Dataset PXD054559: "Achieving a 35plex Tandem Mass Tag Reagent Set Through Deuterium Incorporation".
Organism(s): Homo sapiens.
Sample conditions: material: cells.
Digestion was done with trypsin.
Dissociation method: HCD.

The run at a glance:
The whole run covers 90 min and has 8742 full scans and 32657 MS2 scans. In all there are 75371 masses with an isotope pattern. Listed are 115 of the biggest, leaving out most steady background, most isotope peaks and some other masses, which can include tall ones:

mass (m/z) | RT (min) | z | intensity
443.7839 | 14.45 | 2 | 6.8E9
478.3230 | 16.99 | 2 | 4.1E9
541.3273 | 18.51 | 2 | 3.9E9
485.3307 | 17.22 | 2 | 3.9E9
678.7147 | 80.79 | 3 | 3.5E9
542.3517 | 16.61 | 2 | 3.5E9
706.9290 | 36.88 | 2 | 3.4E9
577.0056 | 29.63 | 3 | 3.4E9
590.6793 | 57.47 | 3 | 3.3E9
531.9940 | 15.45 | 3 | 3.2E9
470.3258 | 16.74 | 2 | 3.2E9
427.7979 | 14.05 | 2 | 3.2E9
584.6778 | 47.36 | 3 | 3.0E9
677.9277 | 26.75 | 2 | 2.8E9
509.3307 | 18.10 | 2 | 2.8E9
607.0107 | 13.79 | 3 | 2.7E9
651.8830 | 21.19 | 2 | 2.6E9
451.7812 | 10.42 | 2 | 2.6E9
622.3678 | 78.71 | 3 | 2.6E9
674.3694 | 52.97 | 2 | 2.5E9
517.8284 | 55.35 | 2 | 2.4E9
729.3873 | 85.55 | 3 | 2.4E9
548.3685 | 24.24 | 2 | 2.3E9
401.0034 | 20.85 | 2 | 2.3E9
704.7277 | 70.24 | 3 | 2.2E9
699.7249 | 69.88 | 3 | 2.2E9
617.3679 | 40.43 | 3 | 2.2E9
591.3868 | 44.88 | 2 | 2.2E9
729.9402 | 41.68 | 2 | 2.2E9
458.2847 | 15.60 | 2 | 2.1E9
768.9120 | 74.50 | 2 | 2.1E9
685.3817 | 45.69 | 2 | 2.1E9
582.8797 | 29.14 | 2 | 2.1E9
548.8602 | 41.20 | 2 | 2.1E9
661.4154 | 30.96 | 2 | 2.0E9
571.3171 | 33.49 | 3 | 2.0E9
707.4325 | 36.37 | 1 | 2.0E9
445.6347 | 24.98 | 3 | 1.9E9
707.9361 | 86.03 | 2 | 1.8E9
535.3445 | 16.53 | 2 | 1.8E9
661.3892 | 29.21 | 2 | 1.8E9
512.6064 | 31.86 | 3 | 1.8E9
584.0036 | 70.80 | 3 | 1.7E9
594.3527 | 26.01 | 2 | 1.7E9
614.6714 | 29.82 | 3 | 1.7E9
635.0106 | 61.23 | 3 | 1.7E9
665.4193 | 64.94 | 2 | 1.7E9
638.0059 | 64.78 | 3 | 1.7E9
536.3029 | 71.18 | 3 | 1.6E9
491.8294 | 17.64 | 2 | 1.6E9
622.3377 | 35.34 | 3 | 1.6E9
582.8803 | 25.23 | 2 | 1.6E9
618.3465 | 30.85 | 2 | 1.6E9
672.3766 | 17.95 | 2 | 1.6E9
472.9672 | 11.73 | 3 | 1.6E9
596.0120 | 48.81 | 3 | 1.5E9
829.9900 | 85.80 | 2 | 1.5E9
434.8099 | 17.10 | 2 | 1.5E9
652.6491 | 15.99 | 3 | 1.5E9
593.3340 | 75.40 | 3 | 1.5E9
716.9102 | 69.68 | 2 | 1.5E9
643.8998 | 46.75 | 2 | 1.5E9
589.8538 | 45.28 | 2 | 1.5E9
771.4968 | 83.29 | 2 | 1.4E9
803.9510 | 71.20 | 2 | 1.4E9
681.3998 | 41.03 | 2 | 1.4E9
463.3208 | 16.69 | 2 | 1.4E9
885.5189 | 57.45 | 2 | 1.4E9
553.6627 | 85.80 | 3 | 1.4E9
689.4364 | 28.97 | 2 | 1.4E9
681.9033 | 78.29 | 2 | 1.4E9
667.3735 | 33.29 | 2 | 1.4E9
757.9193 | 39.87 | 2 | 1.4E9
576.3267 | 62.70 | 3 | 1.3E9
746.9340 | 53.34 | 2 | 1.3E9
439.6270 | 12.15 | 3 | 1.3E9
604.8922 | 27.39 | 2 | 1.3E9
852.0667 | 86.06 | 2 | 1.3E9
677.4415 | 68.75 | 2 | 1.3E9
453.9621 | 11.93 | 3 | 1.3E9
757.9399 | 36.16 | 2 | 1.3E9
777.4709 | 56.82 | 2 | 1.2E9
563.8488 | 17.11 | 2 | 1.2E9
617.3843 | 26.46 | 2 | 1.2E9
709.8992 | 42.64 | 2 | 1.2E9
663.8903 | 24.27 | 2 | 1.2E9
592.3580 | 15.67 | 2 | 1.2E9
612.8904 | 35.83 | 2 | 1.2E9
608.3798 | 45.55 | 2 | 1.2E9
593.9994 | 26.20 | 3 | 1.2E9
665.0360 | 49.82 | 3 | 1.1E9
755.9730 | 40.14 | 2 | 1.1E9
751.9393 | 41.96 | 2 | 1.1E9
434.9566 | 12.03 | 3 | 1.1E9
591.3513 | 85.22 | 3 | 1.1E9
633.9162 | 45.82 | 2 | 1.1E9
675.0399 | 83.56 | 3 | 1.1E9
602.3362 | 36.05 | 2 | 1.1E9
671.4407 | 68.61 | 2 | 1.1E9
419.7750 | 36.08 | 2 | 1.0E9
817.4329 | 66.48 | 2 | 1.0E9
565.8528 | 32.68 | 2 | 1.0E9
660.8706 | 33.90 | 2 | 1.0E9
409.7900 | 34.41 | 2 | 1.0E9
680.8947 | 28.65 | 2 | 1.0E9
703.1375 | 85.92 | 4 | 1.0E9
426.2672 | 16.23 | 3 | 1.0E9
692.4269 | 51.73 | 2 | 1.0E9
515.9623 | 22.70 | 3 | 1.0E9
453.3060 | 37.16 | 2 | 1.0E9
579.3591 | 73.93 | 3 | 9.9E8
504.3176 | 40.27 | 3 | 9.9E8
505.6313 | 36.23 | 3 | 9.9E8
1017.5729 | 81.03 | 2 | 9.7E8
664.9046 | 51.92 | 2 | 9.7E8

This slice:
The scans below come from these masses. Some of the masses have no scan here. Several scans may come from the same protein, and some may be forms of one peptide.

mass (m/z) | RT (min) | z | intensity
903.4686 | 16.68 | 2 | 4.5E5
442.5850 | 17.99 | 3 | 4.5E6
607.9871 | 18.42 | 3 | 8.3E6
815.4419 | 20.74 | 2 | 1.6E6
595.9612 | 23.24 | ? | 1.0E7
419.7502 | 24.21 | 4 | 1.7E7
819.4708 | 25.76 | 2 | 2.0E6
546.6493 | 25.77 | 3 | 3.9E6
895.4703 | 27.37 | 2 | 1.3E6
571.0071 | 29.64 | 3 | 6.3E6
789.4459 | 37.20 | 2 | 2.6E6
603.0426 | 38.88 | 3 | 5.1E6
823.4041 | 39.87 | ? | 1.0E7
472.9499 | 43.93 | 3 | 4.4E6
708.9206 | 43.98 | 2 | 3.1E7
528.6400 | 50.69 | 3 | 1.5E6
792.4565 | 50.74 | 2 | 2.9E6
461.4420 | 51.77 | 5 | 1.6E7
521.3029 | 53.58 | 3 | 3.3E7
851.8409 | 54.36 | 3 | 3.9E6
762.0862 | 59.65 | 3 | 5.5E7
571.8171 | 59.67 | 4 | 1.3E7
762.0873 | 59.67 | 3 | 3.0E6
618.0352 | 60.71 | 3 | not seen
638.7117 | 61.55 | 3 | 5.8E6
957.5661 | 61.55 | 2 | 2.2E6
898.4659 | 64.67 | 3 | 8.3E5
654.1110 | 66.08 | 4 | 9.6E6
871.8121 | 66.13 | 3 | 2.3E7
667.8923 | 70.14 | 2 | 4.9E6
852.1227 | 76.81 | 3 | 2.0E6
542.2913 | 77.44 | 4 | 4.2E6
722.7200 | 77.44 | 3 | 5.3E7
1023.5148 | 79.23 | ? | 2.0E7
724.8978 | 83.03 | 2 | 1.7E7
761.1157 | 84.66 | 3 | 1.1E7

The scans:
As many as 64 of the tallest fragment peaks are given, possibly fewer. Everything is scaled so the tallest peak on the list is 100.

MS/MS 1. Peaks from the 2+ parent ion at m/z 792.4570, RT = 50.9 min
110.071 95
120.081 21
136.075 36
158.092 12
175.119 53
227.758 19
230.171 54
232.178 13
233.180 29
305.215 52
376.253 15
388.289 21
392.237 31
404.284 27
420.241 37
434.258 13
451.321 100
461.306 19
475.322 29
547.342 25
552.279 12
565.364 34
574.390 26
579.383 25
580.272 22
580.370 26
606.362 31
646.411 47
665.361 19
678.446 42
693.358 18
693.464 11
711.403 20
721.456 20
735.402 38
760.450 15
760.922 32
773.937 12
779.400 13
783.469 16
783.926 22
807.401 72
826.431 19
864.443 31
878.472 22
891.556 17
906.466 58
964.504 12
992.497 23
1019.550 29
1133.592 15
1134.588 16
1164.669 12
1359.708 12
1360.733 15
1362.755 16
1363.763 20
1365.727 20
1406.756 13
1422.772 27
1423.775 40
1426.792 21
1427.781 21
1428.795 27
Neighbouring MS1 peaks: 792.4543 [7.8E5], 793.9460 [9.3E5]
Possible identities:
  [TMTpro]-DC[Carbamidomethyl]LNVLNK[TMTpro] (99%)
From: Prefoldin subunit 5 (PFDN5, Q99471)
Fragment ions:
451.321 → y1
565.364 → y2
678.446 → y3
891.556 → y5
1164.669 → y7
420.241 → b1
580.272 → b2
693.358 → b3
807.401 → b4
906.466 → b5
1019.550 → b6
1133.592 → b7
552.279 → a2
665.361 → a3
779.400 → a4
878.472 → a5
305.215 → intact tag
1134.588 → b7 13C

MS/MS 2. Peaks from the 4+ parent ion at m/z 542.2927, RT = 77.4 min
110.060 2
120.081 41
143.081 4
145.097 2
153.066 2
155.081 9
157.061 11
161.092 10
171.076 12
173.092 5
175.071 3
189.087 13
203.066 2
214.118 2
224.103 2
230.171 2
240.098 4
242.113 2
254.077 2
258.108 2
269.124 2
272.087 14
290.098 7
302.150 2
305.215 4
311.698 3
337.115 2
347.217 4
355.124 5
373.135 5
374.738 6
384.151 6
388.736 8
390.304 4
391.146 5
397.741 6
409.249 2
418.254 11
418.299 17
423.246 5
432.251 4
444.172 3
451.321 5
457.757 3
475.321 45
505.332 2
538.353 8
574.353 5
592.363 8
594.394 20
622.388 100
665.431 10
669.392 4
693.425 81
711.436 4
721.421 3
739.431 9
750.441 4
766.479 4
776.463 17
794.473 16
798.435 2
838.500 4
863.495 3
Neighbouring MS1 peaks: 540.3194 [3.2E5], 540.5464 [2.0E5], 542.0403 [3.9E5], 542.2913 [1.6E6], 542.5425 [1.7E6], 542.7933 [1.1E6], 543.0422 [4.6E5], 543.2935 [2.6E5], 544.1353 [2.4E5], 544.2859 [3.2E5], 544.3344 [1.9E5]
Possible identities:
  [TMTpro]-SLSFVPGNDFEMSK[TMTpro] (90%)
From: AT-rich interactive domain-containing protein 1A (ARID1A, O14497)
Fragment ions:
451.321 → y1
538.353 → y2
669.392 → y3
798.435 → y4
505.332 → b2
592.363 → b3
739.431 → b4
838.500 → b5
574.353 → b3-18
721.421 → b4-18
711.436 → a4
120.081 → imm F
305.215 → intact tag

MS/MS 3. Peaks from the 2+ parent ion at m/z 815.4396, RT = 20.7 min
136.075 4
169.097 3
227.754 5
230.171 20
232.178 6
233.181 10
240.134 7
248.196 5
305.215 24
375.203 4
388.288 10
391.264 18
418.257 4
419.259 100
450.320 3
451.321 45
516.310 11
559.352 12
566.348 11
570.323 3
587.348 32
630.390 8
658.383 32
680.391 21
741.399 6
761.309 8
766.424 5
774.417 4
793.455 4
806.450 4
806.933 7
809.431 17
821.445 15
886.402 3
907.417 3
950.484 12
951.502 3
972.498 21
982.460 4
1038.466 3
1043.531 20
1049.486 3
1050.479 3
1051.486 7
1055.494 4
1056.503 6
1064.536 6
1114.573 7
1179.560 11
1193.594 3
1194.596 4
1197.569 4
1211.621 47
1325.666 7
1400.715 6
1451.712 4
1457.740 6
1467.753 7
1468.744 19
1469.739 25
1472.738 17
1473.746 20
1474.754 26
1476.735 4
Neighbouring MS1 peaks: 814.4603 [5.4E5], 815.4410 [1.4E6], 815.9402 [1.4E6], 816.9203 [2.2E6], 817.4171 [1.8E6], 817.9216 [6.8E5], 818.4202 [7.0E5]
Possible identities:
  [TMTpro]-NPAAYENDK[TMTpro] (99%)
From: Cytochrome b-c1 complex subunit 8 (UQCRQ, O14949)
Fragment ions:
451.321 → y1
566.348 → y2
680.391 → y3
809.431 → y4
972.498 → y5
1043.531 → y6
1114.573 → y7
1211.621 → y8
419.259 → b1
516.310 → b2
587.348 → b3
658.383 → b4
821.445 → b5
950.484 → b6
1064.536 → b7
1179.560 → b8
1194.596 → y8-17
570.323 → b3-17
391.264 → a1
559.352 → a3
630.390 → a4
793.455 → a5
806.933 → prec-17(2+)
169.097 → internal PA
240.134 → internal PAA
136.075 → imm Y
305.215 → intact tag

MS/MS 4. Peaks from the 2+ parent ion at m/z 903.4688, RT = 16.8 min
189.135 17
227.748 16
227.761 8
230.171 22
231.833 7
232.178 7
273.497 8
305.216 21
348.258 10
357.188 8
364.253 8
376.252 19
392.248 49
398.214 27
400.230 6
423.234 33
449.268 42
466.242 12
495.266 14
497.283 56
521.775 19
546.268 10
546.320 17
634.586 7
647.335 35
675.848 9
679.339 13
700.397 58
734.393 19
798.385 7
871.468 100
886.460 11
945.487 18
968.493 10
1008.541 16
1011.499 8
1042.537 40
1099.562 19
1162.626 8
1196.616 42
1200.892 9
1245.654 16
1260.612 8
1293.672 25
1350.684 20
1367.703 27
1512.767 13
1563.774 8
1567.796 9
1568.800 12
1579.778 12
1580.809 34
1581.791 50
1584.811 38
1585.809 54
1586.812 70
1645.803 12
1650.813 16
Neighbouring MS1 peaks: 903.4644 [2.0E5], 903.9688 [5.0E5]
Possible identities:
  [TMTpro]-SGPPGPPGGPGM[Oxidation]PPGGR[Methyl] (80%)
  [TMTpro]-SGPPGPPGGP[Oxidation]GMPPGGR[Methyl] (10%)
Too few site-determining ions to place the modification firmly.
From: Far upstream element-binding protein 2 (KHSRP, Q92945)
Fragment ions (top candidate):
189.135 → y1
400.230 → y4
497.283 → y5
798.385 → y8
1260.612 → y14
679.339 → y15(2+)
392.248 → b1
449.268 → b2
546.320 → b3
700.397 → b5
1008.541 → b9
1162.626 → b11
734.393 → y8-64
945.487 → y11-64
1042.537 → y12-64
1099.562 → y13-64
1196.616 → y14-64
1293.672 → y15-64
647.335 → y15-64(2+)
1350.684 → y16-64
1245.654 → b12-64
364.253 → a1
871.468 → prec-64(2+)
305.216 → intact tag

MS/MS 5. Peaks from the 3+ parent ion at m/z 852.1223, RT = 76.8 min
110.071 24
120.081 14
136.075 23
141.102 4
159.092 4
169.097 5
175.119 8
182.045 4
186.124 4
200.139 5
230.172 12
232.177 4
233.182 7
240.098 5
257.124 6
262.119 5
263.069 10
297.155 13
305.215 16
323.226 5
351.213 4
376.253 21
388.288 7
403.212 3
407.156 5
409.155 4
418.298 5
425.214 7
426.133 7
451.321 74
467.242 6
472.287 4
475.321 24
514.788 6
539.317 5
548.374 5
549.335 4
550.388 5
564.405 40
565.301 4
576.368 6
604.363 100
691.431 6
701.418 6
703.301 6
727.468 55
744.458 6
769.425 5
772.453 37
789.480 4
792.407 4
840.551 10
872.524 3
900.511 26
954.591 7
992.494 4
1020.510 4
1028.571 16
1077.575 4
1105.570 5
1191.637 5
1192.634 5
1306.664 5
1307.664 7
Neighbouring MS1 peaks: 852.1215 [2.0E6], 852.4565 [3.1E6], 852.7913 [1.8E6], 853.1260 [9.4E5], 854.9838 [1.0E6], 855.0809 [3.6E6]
Possible identities:
  [TMTpro]-AVEPAQQYDM[Oxidation]FNIYIK[TMTpro] (99%)
From: Pre-mRNA-splicing factor SYF1 (XAB2, Q9HCS7)
Fragment ions:
451.321 → y1
564.405 → y2
727.468 → y3
840.551 → y4
954.591 → y5
376.253 → b1
475.321 → b2
604.363 → b3
701.418 → b4
772.453 → b5
900.511 → b6
1028.571 → b7
1191.637 → b8
1306.664 → b9
576.368 → a3
744.458 → a5
141.102 → internal PA-28
169.097 → internal PA
257.124 → internal QQ
262.119 → internal FN
263.069 → internal DM[Oxidation]
297.155 → internal PAQ
407.156 → internal QYD
409.155 → internal M[Oxidation]FN
425.214 → internal PAQQ
426.133 → internal YDM[Oxidation]
703.301 → internal PAQQYD
120.081 → imm F
136.075 → imm Y
305.215 → intact tag
1192.634 → b8 13C
1307.664 → b9 13C

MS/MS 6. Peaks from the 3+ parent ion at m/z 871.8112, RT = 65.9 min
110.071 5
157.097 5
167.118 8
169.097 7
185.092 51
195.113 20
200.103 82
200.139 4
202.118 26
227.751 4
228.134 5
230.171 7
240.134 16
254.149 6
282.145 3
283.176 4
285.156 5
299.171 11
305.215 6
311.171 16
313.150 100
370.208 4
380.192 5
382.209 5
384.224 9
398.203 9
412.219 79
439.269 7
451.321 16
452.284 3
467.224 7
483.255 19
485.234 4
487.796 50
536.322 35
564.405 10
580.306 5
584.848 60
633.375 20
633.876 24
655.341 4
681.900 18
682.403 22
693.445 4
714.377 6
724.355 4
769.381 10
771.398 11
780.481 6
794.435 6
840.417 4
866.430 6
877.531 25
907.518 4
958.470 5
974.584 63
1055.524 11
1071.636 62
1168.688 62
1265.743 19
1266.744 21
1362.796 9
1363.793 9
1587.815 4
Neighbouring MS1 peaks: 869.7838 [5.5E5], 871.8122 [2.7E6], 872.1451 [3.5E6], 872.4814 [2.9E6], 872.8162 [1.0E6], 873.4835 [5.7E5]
Possible identities:
  [Acetyl]-AAQVAPAAASSLGNPPPPPPSELK[TMTpro] (99%)
From: AT-rich interactive domain-containing protein 1A (ARID1A, O14497)
Fragment ions:
451.321 → y1
564.405 → y2
693.445 → y3
780.481 → y4
877.531 → y5
439.269 → y5(2+)
974.584 → y6
487.796 → y6(2+)
1071.636 → y7
536.322 → y7(2+)
1168.688 → y8
584.848 → y8(2+)
1265.743 → y9
633.375 → y9(2+)
1362.796 → y10
681.900 → y10(2+)
185.092 → b2
313.150 → b3
412.219 → b4
483.255 → b5
580.306 → b6
157.097 → a2
285.156 → a3
384.224 → a4
167.118 → internal PP-28
169.097 → internal AP
195.113 → internal PP
200.103 → internal AQ
200.139 → internal QV-28
228.134 → internal QV
240.134 → internal APA
282.145 → internal PPS
299.171 → internal AQV
311.171 → internal APAA
370.208 → internal AQVA
382.209 → internal LGNP
398.203 → internal PAAAS
485.234 → internal PAAASS
305.215 → intact tag
633.876 → y9(2+) 13C
682.403 → y10(2+) 13C
1266.744 → y9 13C
1363.793 → y10 13C

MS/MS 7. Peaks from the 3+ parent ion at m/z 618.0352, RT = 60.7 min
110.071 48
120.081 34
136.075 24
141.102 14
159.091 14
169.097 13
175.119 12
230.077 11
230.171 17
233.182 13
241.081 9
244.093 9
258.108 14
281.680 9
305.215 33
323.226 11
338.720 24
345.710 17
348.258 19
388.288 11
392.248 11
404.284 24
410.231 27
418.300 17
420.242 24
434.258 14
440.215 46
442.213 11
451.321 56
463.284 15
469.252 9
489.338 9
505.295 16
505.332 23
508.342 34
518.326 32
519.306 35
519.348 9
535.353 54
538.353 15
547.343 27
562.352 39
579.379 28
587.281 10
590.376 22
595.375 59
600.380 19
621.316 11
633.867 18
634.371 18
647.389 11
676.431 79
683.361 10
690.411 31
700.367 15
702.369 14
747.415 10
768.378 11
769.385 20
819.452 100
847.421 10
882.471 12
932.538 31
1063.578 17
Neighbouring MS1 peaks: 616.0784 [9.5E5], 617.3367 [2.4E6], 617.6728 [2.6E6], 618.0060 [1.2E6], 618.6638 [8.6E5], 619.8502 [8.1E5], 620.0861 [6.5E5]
Possible identities:
  [TMTpro]-GTVQEIMIPAGK[TMTpro] (99%)
From: Far upstream element-binding protein 2 (KHSRP, Q92945)
Fragment ions:
451.321 → y1
508.342 → y2
579.379 → y3
676.431 → y4
338.720 → y4(2+)
463.284 → b2
562.352 → b3
690.411 → b4
819.452 → b5
932.538 → b6
1063.578 → b7
281.680 → y3-17(2+)
305.215 → intact tag

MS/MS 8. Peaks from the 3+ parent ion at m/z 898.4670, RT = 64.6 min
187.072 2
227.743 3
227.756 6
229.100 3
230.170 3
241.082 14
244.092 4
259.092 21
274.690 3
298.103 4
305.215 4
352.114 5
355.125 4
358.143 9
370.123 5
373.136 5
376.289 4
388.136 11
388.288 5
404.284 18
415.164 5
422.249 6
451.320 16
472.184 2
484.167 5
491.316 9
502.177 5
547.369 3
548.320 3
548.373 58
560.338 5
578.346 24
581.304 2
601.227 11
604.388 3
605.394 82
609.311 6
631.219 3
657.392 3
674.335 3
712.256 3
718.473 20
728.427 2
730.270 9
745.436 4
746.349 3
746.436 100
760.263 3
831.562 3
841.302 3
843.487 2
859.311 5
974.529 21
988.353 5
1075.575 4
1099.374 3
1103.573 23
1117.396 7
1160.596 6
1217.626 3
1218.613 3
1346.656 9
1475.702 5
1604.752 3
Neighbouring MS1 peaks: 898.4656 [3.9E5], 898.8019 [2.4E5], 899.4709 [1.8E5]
Possible identities:
  [TMTpro]-VSSPAPMEGGEEEEELLGPK[TMTpro] (99%)
From: AT-rich interactive domain-containing protein 1A (ARID1A, O14497)
Fragment ions:
451.320 → y1
548.373 → y2
274.690 → y2(2+)
605.394 → y3
718.473 → y4
831.562 → y5
404.284 → b1
491.316 → b2
578.346 → b3
746.436 → b5
843.487 → b6
974.529 → b7
1103.573 → b8
1160.596 → b9
1217.626 → b10
1346.656 → b11
1475.702 → b12
1604.752 → b13
560.338 → b3-18
657.392 → b4-18
728.427 → b5-18
376.289 → a1
1075.575 → a8
187.072 → internal EG
229.100 → internal PM
241.082 → internal EE-18
244.092 → internal EGG
259.092 → internal EE
358.143 → internal PME
370.123 → internal EEE-18
373.136 → internal EGGE
388.136 → internal EEE
415.164 → internal PMEG
472.184 → internal PMEGG
601.227 → internal PMEGGE
305.215 → intact tag

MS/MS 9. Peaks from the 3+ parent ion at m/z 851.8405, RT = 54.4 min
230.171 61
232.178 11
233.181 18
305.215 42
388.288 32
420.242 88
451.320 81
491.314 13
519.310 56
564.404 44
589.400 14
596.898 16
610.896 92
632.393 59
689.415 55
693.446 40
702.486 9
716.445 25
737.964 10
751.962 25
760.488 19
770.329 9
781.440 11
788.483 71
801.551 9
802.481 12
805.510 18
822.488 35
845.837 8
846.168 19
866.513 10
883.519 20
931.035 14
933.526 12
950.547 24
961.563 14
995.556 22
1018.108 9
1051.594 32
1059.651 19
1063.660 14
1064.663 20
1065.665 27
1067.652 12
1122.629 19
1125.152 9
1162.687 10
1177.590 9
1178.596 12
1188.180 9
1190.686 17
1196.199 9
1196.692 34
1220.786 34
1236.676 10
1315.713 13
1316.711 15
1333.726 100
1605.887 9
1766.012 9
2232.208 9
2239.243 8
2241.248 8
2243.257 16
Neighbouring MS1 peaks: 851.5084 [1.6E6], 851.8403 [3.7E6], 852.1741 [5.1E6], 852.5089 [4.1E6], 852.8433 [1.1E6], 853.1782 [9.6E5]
Possible identities:
  [TMTpro]-DVLGVK[TMTpro]PNATQEELK[TMTpro] (99%)
From: DnaJ homolog subfamily A member 1 (DNAJA1, P31689)
Fragment ions:
451.320 → y1
564.404 → y2
693.446 → y3
822.488 → y4
950.547 → y5
1051.594 → y6
1122.629 → y7
1236.676 → y8
1333.726 → y9
883.519 → y10(2+)
961.563 → y12(2+)
1018.108 → y13(2+)
420.242 → b1
519.310 → b2
632.393 → b3
689.415 → b4
788.483 → b5
1220.786 → b6
610.896 → b6(2+)
716.445 → b8(2+)
751.962 → b9(2+)
802.481 → b10(2+)
866.513 → b11(2+)
931.035 → b12(2+)
995.556 → b13(2+)
933.526 → y5-17
1315.713 → y9-18
1316.711 → y9-17
491.314 → a2
760.488 → a5
845.837 → prec-18(3+)
846.168 → prec-17(3+)
589.400 → internal GVK[TMTpro]
702.486 → internal LGVK[TMTpro]
305.215 → intact tag

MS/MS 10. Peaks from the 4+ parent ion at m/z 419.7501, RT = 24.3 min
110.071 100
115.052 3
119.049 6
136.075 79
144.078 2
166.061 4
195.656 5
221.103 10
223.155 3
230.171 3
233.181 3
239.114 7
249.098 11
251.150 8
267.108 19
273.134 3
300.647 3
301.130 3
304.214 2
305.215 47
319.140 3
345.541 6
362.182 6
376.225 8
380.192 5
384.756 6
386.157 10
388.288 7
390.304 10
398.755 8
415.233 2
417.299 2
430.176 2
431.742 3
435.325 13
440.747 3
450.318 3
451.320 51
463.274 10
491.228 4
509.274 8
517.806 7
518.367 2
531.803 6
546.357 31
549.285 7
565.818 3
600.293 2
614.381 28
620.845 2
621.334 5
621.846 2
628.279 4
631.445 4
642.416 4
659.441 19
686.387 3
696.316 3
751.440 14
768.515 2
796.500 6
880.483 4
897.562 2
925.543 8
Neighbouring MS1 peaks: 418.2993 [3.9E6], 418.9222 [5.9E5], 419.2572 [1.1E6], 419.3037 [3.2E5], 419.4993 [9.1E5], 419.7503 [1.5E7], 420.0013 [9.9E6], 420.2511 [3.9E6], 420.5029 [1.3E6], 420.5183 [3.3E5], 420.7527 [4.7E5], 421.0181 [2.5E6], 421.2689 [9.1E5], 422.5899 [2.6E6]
Possible identities:
  [TMTpro]-LQLHEHYK[TMTpro] (99%)
From: Protein FAN (NSMAF, Q92636)
Fragment ions:
451.320 → y1
614.381 → y2
751.440 → y3
376.225 → y3(2+)
251.150 → y3(3+)
880.483 → y4
440.747 → y4(2+)
509.274 → y5(2+)
565.818 → y6(2+)
546.357 → b2
659.441 → b3
796.500 → b4
398.755 → b4(2+)
925.543 → b5
463.274 → b5(2+)
531.803 → b6(2+)
431.742 → y4-18(2+)
620.845 → y7-18(2+)
621.334 → y7-17(2+)
642.416 → b3-17
390.304 → a1
518.367 → a2
631.445 → a3
239.114 → internal HE-28
249.098 → internal HE-18
267.108 → internal HE
273.134 → internal HY-28
301.130 → internal HY
362.182 → internal LHE-18
380.192 → internal LHE
110.071 → imm H
136.075 → imm Y
305.215 → intact tag

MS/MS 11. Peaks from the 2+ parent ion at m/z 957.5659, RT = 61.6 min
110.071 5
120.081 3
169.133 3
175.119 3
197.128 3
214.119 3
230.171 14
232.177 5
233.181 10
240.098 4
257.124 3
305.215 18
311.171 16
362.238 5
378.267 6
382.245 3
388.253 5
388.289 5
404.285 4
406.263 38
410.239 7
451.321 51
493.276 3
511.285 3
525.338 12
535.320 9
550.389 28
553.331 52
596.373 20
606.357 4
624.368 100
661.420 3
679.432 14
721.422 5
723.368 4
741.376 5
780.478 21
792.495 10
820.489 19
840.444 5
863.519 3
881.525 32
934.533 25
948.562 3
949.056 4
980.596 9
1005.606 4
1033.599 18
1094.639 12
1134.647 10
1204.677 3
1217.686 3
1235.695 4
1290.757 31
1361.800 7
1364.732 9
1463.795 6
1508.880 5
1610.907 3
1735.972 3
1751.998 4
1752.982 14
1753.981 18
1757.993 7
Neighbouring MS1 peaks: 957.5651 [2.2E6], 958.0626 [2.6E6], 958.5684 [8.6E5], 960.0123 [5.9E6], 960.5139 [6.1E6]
Possible identities:
  [TMTpro]-TFAPVNVTTEVK[TMTpro] (99%)
From: Elongation factor 1-alpha 1 (EEF1A1, P68104) (or a close relative)
Fragment ions:
451.321 → y1
550.389 → y2
679.432 → y3
780.478 → y4
881.525 → y5
980.596 → y6
1094.639 → y7
1290.757 → y9
1361.800 → y10
406.263 → b1
553.331 → b2
624.368 → b3
721.422 → b4
820.489 → b5
934.533 → b6
1033.599 → b7
1134.647 → b8
1235.695 → b9
1364.732 → b10
1463.795 → b11
661.420 → y3-18
863.519 → y5-18
535.320 → b2-18
606.357 → b3-18
1217.686 → b9-18
378.267 → a1
525.338 → a2
596.373 → a3
792.495 → a5
1005.606 → a7
948.562 → prec-18(2+)
949.056 → prec-17(2+)
169.133 → internal PV-28
197.128 → internal PV
214.119 → internal VN
311.171 → internal PVN
410.239 → internal PVNV
511.285 → internal PVNVT
120.081 → imm F
305.215 → intact tag

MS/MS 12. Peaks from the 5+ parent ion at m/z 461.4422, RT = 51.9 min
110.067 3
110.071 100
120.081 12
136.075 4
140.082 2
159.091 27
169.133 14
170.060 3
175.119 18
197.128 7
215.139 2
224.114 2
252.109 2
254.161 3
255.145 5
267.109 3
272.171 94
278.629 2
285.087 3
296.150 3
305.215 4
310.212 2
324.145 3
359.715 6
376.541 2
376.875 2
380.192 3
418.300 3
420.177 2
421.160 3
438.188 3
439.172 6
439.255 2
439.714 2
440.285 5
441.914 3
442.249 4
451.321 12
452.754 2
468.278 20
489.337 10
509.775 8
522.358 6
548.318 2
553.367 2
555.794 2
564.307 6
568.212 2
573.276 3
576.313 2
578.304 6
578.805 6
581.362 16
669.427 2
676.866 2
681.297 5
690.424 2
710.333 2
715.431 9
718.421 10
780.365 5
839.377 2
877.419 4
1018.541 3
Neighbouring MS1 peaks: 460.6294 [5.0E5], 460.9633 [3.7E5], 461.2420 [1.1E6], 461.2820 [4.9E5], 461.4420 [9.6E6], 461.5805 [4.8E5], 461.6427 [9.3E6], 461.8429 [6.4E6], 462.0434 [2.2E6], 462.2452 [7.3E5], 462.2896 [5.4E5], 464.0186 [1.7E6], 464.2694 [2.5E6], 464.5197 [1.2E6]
Possible identities:
  [TMTpro]-YIHWNHPVLEHWDPR (99%)
From: Glycoprotein endo-alpha-1,2-mannosidase (MANEA, Q5SRI9)
Fragment ions:
175.119 → y1
272.171 → y2
573.276 → y4
710.333 → y5
839.377 → y6
468.278 → b1
581.362 → b2
718.421 → b3
359.715 → b3(2+)
452.754 → b4(2+)
1018.541 → b5
509.775 → b5(2+)
578.304 → b6(2+)
254.161 → y2-18
255.145 → y2-17
278.629 → y4-17(2+)
440.285 → a1
553.367 → a2
690.424 → a3
169.133 → internal PV-28
197.128 → internal PV
224.114 → internal NH-28
252.109 → internal NH
267.109 → internal EH
296.150 → internal HW-28
310.212 → internal PVL
324.145 → internal HW
380.192 → internal LEH
438.188 → internal HWN
439.172 → internal HWD
439.255 → internal PVLE
568.212 → internal EHWD
576.313 → internal PVLEH
110.071 → imm H
136.075 → imm Y
159.091 → imm W
305.215 → intact tag
578.805 → b6(2+) 13C

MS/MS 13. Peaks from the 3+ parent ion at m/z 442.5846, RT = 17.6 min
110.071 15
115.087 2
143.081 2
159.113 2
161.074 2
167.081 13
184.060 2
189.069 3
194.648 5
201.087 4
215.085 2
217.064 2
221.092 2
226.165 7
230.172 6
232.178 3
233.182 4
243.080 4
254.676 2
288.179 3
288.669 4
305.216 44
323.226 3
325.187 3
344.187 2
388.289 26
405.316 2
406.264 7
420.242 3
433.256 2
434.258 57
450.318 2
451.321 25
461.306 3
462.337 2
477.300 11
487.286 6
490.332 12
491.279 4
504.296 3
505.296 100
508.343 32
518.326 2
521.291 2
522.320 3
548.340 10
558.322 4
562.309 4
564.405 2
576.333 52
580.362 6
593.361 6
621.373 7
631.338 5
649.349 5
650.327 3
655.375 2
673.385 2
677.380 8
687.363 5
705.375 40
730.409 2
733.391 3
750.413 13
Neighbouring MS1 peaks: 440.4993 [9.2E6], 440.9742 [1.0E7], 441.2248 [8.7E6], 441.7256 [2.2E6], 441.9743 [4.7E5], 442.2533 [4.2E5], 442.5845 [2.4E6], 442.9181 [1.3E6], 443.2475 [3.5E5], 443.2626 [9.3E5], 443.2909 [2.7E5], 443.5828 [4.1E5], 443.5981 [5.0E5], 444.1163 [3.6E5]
Possible identities: no peptide assigned

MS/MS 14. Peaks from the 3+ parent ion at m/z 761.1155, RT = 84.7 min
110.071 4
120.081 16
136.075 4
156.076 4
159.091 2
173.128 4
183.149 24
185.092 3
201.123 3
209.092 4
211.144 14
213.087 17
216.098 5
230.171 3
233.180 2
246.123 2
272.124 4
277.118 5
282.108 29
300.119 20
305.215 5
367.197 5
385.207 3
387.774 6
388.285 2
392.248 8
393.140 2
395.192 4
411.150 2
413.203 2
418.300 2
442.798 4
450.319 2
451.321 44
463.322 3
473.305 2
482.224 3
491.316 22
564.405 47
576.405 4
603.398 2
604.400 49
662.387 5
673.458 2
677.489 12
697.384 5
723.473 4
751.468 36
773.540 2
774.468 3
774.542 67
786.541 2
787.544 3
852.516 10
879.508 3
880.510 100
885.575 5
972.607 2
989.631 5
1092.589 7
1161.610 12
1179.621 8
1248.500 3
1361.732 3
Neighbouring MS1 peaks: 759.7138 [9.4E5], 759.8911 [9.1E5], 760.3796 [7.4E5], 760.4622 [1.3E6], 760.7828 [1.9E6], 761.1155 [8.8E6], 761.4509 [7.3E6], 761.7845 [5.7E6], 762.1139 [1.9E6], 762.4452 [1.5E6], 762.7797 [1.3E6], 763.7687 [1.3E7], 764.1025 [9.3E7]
Possible identities:
  [TMTpro]-SVIFEPDSISQPIIK[TMTpro] (99%)
From: Protein FAN (NSMAF, Q92636)
Fragment ions:
451.321 → y1
564.405 → y2
677.489 → y3
774.542 → y4
387.774 → y4(2+)
989.631 → y6
392.248 → b1
491.316 → b2
604.400 → b3
751.468 → b4
880.510 → b5
1092.589 → b7
1179.621 → b8
885.575 → y5-17
972.607 → y6-17
473.305 → b2-18
1161.610 → b8-18
1361.732 → b10-18
463.322 → a2
576.405 → a3
723.473 → a4
852.516 → a5
173.128 → internal SI-28
183.149 → internal PI-28
185.092 → internal PD-28
201.123 → internal SI
211.144 → internal PI
213.087 → internal PD
216.098 → internal SQ
277.118 → internal FE
282.108 → internal PDS-18
300.119 → internal PDS
413.203 → internal PDSI
120.081 → imm F
305.215 → intact tag

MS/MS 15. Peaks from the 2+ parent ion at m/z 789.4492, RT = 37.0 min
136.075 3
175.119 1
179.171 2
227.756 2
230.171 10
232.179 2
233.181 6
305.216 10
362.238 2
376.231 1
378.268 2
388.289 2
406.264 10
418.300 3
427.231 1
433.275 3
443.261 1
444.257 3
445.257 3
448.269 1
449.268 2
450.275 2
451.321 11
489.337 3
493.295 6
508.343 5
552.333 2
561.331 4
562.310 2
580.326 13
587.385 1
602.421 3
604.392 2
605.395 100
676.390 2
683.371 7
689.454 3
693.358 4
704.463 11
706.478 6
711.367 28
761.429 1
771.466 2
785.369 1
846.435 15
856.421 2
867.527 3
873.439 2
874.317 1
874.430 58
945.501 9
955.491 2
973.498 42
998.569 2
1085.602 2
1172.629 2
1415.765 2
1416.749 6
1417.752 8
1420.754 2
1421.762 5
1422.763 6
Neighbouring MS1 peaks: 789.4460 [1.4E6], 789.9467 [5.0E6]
Possible identities:
  [TMTpro]-TSSMYVPGK[TMTpro] (99%)
From: Prefoldin subunit 5 (PFDN5, Q99471)
Fragment ions:
451.321 → y1
508.343 → y2
605.395 → y3
704.463 → y4
867.527 → y5
998.569 → y6
1085.602 → y7
1172.629 → y8
406.264 → b1
493.295 → b2
580.326 → b3
711.367 → b4
874.430 → b5
973.498 → b6
587.385 → y3-18
693.358 → b4-18
856.421 → b5-18
955.491 → b6-18
378.268 → a1
552.333 → a3
683.371 → a4
846.435 → a5
945.501 → a6
136.075 → imm Y
305.216 → intact tag

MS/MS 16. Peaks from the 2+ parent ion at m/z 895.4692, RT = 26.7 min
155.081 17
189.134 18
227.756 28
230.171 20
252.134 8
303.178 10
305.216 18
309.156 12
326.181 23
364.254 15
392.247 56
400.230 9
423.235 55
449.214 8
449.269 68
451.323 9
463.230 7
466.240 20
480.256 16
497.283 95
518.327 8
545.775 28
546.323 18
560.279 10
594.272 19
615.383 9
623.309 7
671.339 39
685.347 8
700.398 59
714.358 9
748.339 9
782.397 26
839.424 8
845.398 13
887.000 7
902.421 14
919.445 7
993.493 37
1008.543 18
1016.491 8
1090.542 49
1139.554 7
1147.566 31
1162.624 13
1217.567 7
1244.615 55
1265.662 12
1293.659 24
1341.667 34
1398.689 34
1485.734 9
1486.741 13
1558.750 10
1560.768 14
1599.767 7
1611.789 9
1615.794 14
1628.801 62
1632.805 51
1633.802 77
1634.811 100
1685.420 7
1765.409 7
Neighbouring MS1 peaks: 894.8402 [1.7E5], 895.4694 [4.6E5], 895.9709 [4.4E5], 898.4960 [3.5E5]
Possible identities:
  [TMTpro]-SGPPGPPGGPGMPPGGR[Methyl] (90%)
From: Far upstream element-binding protein 2 (KHSRP, Q92945)
Fragment ions:
189.134 → y1
303.178 → y3
400.230 → y4
497.283 → y5
685.347 → y7
782.397 → y8
839.424 → y9
993.493 → y11
1090.542 → y12
545.775 → y12(2+)
1147.566 → y13
1244.615 → y14
1341.667 → y15
671.339 → y15(2+)
1398.689 → y16
392.247 → b1
449.269 → b2
546.323 → b3
700.398 → b5
1008.543 → b9
1162.624 → b11
1293.659 → b12
480.256 → y5-17
364.254 → a1
518.327 → a3
1265.662 → a12
155.081 → internal GP
252.134 → internal GPP
309.156 → internal GPPG
463.230 → internal PGPPGG
305.216 → intact tag

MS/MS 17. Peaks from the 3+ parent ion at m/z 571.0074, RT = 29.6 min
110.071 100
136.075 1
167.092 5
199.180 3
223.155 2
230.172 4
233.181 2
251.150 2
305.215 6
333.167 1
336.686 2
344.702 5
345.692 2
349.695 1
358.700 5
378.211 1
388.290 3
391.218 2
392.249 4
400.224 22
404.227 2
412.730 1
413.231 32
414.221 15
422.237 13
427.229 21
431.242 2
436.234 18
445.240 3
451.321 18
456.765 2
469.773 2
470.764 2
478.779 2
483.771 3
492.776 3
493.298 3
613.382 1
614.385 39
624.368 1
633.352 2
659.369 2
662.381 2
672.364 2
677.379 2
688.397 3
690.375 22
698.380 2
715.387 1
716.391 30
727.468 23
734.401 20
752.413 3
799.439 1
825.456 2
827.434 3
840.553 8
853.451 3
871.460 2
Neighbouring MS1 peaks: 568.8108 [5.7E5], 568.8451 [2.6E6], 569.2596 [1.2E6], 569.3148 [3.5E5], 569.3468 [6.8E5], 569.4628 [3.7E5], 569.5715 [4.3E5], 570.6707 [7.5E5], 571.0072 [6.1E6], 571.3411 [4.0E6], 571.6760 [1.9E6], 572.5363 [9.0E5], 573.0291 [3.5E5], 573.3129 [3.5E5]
Possible identities:
  [TMTpro]-STT[Dehydrated]TGHLIYK[TMTpro] (40%)
  [TMTpro]-STTT[Dehydrated]GHLIYK[TMTpro] (40%)
Too few site-determining ions to place the modification firmly.
From: Elongation factor 1-alpha 1 (EEF1A1, P68104) (or a close relative)
Fragment ions (top candidate):
451.321 → y1
614.385 → y2
727.468 → y3
840.553 → y4
392.249 → b1
493.298 → b2
677.379 → b4
734.401 → b5
871.460 → b6
436.234 → b6(2+)
492.776 → b7(2+)
659.369 → b4-18
716.391 → b5-18
853.451 → b6-18
427.229 → b6-18(2+)
483.771 → b7-18(2+)
223.155 → internal HL-28
251.150 → internal HL
110.071 → imm H
136.075 → imm Y
305.215 → intact tag

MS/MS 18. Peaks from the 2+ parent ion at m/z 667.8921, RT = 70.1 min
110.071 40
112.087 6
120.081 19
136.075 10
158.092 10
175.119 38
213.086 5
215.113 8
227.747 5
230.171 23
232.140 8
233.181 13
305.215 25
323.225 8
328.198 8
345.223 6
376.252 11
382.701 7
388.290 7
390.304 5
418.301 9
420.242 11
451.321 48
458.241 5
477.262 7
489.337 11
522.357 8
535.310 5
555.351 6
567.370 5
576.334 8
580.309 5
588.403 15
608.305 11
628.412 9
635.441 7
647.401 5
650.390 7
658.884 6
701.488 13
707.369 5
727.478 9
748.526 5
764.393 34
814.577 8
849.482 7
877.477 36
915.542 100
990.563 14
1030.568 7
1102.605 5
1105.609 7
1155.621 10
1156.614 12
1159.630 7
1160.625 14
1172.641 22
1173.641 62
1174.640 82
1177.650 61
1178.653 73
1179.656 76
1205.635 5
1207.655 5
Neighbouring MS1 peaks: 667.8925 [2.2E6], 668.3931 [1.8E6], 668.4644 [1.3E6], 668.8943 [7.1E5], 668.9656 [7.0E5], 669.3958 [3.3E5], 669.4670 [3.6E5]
Possible identities:
  [TMTpro]-DGMVGLIIGR (99%)
From: Far upstream element-binding protein 2 (KHSRP, Q92945)
Fragment ions:
175.119 → y1
232.140 → y2
345.223 → y3
628.412 → y6
727.478 → y7
915.542 → y9
420.242 → b1
477.262 → b2
608.305 → b3
707.369 → b4
764.393 → b5
877.477 → b6
990.563 → b7
158.092 → y1-17
215.113 → y2-17
328.198 → y3-17
580.309 → a3
849.482 → a6
658.884 → prec-18(2+)
112.087 → imm R-17
305.215 → intact tag

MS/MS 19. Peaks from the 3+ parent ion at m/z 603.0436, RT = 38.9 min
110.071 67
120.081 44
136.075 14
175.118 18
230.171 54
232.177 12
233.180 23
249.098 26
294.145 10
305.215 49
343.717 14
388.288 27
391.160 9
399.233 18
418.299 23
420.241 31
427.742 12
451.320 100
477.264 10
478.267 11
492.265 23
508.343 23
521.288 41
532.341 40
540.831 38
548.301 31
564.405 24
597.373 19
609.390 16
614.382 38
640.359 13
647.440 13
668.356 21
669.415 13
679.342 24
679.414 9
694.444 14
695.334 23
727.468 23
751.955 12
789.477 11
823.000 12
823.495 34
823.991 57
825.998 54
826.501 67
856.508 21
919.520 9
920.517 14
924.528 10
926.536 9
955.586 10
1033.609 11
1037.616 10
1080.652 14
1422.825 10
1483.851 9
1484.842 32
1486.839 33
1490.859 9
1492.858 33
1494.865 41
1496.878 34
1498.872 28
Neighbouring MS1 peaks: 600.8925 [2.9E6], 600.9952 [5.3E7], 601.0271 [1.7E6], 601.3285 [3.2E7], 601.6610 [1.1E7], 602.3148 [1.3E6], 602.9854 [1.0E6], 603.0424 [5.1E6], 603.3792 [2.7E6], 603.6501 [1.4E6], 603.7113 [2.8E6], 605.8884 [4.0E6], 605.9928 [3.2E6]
Possible identities:
  [TMTpro]-DK[TMTpro]VEIYK[TMTpro] (99%)
From: Exosome complex component CSL4 (EXOSC1, Q9Y3B2)
Fragment ions:
451.320 → y1
614.382 → y2
727.468 → y3
856.508 → y4
955.586 → y5
694.444 → y6(2+)
420.241 → b1
1080.652 → b4
540.831 → b4(2+)
597.373 → b5(2+)
136.075 → imm Y
305.215 → intact tag

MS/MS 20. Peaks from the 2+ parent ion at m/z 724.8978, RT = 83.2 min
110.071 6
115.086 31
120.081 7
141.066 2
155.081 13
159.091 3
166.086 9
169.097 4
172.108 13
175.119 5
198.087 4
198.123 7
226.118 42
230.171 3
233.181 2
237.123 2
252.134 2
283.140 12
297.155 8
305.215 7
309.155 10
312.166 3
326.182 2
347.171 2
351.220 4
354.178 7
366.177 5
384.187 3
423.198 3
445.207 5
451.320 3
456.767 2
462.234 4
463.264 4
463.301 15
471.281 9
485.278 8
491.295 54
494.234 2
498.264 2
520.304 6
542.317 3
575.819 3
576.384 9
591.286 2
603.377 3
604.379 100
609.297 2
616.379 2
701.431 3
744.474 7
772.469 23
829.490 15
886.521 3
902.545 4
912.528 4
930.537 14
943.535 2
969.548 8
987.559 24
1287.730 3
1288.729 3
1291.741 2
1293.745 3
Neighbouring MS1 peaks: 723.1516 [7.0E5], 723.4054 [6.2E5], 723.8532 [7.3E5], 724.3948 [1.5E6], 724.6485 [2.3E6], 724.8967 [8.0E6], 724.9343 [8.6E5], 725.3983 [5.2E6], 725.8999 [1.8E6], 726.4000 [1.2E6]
Possible identities:
  [TMTpro]-WLPAGTGPQAF (99%)
From: Vasodilator-stimulated phosphoprotein (VASP, P50552)
Fragment ions:
166.086 → y1
237.123 → y2
462.234 → y4
491.295 → b1
604.379 → b2
701.431 → b3
772.469 → b4
829.490 → b5
930.537 → b6
987.559 → b7
347.171 → y3-18
445.207 → y4-17
912.528 → b6-18
969.548 → b7-18
463.301 → a1
576.384 → a2
744.474 → a4
902.545 → a6
155.081 → internal GP
169.097 → internal PA
198.123 → internal PQ-28
226.118 → internal PQ
283.140 → internal GPQ
297.155 → internal PQA
354.178 → internal GPQA
384.187 → internal TGPQ
120.081 → imm F
159.091 → imm W
305.215 → intact tag

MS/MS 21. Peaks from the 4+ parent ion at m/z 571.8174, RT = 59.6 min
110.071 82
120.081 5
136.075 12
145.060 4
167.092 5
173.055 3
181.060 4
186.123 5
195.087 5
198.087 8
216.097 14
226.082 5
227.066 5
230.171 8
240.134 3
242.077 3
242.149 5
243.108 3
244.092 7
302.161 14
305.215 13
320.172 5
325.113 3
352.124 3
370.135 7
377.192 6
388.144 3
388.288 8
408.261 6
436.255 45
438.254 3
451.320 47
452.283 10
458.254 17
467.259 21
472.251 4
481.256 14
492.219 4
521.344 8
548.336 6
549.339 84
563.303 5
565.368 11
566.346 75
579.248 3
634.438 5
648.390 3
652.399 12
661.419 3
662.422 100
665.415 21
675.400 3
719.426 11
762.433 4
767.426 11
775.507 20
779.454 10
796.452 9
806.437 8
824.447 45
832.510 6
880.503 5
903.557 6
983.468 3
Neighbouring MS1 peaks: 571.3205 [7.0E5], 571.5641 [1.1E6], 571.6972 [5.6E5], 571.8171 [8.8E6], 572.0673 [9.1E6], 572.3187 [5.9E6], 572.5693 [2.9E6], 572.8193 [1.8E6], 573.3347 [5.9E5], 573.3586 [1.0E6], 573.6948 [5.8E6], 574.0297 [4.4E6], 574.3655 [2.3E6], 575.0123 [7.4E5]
Possible identities:
  [TMTpro]-MILIQDGSQNTNVDK[TMTpro] (99%)
From: Far upstream element-binding protein 2 (KHSRP, Q92945)
Fragment ions:
451.320 → y1
566.346 → y2
665.415 → y3
779.454 → y4
880.503 → y5
436.255 → b1
549.339 → b2
662.422 → b3
775.507 → b4
903.557 → b5
548.336 → y2-18
648.390 → y3-17
762.433 → y4-17
408.261 → a1
521.344 → a2
145.060 → internal GS
173.055 → internal DG
198.087 → internal SQ-18
216.097 → internal SQ
242.149 → internal IQ
243.108 → internal QN
244.092 → internal QD
388.144 → internal QDGS
305.215 → intact tag

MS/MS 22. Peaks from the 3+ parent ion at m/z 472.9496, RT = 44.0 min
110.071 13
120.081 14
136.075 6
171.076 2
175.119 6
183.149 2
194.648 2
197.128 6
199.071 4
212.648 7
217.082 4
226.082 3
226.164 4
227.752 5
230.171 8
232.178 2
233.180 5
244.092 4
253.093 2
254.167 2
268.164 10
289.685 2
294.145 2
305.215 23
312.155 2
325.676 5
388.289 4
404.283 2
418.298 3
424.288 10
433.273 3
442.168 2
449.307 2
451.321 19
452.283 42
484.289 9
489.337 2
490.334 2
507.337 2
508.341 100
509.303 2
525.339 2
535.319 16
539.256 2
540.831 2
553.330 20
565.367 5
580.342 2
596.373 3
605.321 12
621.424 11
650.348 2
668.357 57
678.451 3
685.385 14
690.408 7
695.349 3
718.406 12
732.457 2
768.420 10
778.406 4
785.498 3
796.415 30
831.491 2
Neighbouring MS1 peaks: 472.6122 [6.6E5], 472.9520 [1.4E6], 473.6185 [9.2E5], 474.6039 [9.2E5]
Possible identities:
  [TMTpro]-FTDQLGK[TMTpro] (98%)
From: Pre-mRNA-splicing factor SYF1 (XAB2, Q9HCS7)
Fragment ions:
451.321 → y1
226.164 → y1(2+)
508.341 → y2
621.424 → y3
452.283 → b1
553.330 → b2
668.357 → b3
796.415 → b4
490.334 → y2-18
732.457 → y4-17
535.319 → b2-18
650.348 → b3-18
778.406 → b4-18
424.288 → a1
525.339 → a2
768.420 → a4
199.071 → internal TD-18
217.082 → internal TD
244.092 → internal DQ
120.081 → imm F
305.215 → intact tag

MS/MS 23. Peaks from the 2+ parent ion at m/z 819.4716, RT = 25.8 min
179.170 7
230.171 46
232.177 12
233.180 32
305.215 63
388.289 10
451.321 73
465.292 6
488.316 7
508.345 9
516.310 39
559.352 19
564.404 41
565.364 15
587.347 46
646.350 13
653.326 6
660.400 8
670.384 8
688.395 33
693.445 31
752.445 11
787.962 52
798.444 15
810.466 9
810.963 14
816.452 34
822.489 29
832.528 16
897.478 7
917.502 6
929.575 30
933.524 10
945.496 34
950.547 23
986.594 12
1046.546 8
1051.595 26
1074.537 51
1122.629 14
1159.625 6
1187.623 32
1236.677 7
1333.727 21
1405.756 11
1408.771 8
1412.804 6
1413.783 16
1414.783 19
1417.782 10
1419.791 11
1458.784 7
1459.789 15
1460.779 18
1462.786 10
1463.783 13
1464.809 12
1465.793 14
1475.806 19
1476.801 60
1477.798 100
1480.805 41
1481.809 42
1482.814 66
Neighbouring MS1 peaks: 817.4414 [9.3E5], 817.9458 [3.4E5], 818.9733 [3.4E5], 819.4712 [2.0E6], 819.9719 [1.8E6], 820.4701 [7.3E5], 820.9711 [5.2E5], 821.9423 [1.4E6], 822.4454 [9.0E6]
Compared with scan 9, the neutral mass is about 915.57 Da lighter. Recurring here: scan 9's y1, y2, y3, y4, y5, y6, y7 and y8.
Possible identities:
  [TMTpro]-PNATQEELK[TMTpro] (99%)
From: DnaJ homolog subfamily A member 1 (DNAJA1, P31689)
Fragment ions:
451.321 → y1
564.404 → y2
693.445 → y3
822.489 → y4
950.547 → y5
1051.595 → y6
1122.629 → y7
1236.677 → y8
516.310 → b2
587.347 → b3
688.395 → b4
816.452 → b5
945.496 → b6
1074.537 → b7
1187.623 → b8
933.524 → y5-17
670.384 → b4-18
798.444 → b5-18
488.316 → a2
559.352 → a3
660.400 → a4
917.502 → a6
1046.546 → a7
1159.625 → a8
810.466 → prec-18(2+)
810.963 → prec-17(2+)
305.215 → intact tag

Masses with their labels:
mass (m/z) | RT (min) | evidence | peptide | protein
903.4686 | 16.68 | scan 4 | [TMTpro]-SGPPGPPGGPGM[Oxidation]PPGGR[Methyl] (site uncertain) | KHSRP
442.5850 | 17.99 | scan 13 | unlabelled | -
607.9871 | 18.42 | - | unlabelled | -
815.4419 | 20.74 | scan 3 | [TMTpro]-NPAAYENDK[TMTpro] | UQCRQ
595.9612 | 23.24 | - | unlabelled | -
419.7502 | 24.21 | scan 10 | [TMTpro]-LQLHEHYK[TMTpro] | NSMAF
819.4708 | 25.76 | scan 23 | [TMTpro]-PNATQEELK[TMTpro] | DNAJA1
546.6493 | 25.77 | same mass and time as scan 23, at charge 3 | [TMTpro]-PNATQEELK[TMTpro] | DNAJA1
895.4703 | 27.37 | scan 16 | [TMTpro]-SGPPGPPGGPGMPPGGR[Methyl] | KHSRP
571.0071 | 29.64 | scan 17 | [TMTpro]-STT[Dehydrated]TGHLIYK[TMTpro] (site uncertain) | EEF1A1 (or a close relative)
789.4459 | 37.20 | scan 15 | [TMTpro]-TSSMYVPGK[TMTpro] | PFDN5
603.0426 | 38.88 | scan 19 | [TMTpro]-DK[TMTpro]VEIYK[TMTpro] | EXOSC1
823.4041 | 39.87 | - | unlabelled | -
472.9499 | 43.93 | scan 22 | [TMTpro]-FTDQLGK[TMTpro] | XAB2
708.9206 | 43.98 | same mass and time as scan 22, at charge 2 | [TMTpro]-FTDQLGK[TMTpro] | XAB2
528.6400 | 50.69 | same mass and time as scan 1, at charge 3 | [TMTpro]-DC[Carbamidomethyl]LNVLNK[TMTpro] | PFDN5
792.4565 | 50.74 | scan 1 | [TMTpro]-DC[Carbamidomethyl]LNVLNK[TMTpro] | PFDN5
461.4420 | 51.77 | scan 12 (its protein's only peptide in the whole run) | [TMTpro]-YIHWNHPVLEHWDPR | MANEA (rests on one peptide)
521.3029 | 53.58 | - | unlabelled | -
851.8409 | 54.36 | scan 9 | [TMTpro]-DVLGVK[TMTpro]PNATQEELK[TMTpro] | DNAJA1
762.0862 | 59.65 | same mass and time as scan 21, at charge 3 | [TMTpro]-MILIQDGSQNTNVDK[TMTpro] | KHSRP
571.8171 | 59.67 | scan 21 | [TMTpro]-MILIQDGSQNTNVDK[TMTpro] | KHSRP
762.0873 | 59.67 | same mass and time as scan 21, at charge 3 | [TMTpro]-MILIQDGSQNTNVDK[TMTpro] | KHSRP
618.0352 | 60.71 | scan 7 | [TMTpro]-GTVQEIMIPAGK[TMTpro] | KHSRP
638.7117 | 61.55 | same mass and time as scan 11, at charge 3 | [TMTpro]-TFAPVNVTTEVK[TMTpro] | EEF1A1 (or a close relative)
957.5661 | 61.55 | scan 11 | [TMTpro]-TFAPVNVTTEVK[TMTpro] | EEF1A1 (or a close relative)
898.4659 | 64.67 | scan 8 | [TMTpro]-VSSPAPMEGGEEEEELLGPK[TMTpro] | ARID1A
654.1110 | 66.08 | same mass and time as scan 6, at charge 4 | [Acetyl]-AAQVAPAAASSLGNPPPPPPSELK[TMTpro] | ARID1A
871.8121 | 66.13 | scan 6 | [Acetyl]-AAQVAPAAASSLGNPPPPPPSELK[TMTpro] | ARID1A
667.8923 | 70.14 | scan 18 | [TMTpro]-DGMVGLIIGR | KHSRP
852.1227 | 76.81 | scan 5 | [TMTpro]-AVEPAQQYDM[Oxidation]FNIYIK[TMTpro] | XAB2
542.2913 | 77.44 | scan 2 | [TMTpro]-SLSFVPGNDFEMSK[TMTpro] | ARID1A
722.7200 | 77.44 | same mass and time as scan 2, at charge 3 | [TMTpro]-SLSFVPGNDFEMSK[TMTpro] | ARID1A
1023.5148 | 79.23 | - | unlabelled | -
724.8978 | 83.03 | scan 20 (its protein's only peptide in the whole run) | [TMTpro]-WLPAGTGPQAF | VASP (rests on one peptide)
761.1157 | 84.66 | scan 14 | [TMTpro]-SVIFEPDSISQPIIK[TMTpro] | NSMAF

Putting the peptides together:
- Scans 1 and 15: 2 peptides of Prefoldin subunit 5 (PFDN5, Q99471). These scans cover residues 48-55 and 67-75 of its 154 residues.
- Scans 2, 6 and 8: 3 peptides of AT-rich interactive domain-containing protein 1A (ARID1A, O14497). These scans cover residues 2-25, 1753-1772 and 1990-2003 of its 2285 residues.
- Scans 4, 7, 16, 18 and 21: 4 peptides of Far upstream element-binding protein 2 (KHSRP, Q92945). These scans cover residues 153-162, 233-244, 267-281 and 395-411 of its 711 residues.
- Scans 5 and 22: 2 peptides of Pre-mRNA-splicing factor SYF1 (XAB2, Q9HCS7). These scans cover residues 251-257 and 622-637 of its 855 residues.
- Scans 9 and 23: 2 peptides of DnaJ homolog subfamily A member 1 (DNAJA1, P31689). These scans cover residues 9-23 of its 397 residues.
- Scans 10 and 14: 2 peptides of Protein FAN (NSMAF, Q92636). These scans cover residues 62-76 and 620-627 of its 917 residues.
- Scans 11 and 17: 2 peptides of Elongation factor 1-alpha 1 (EEF1A1, P68104). These scans cover residues 21-30 and 279-290 of its 462 residues. Each could also come from a close relative.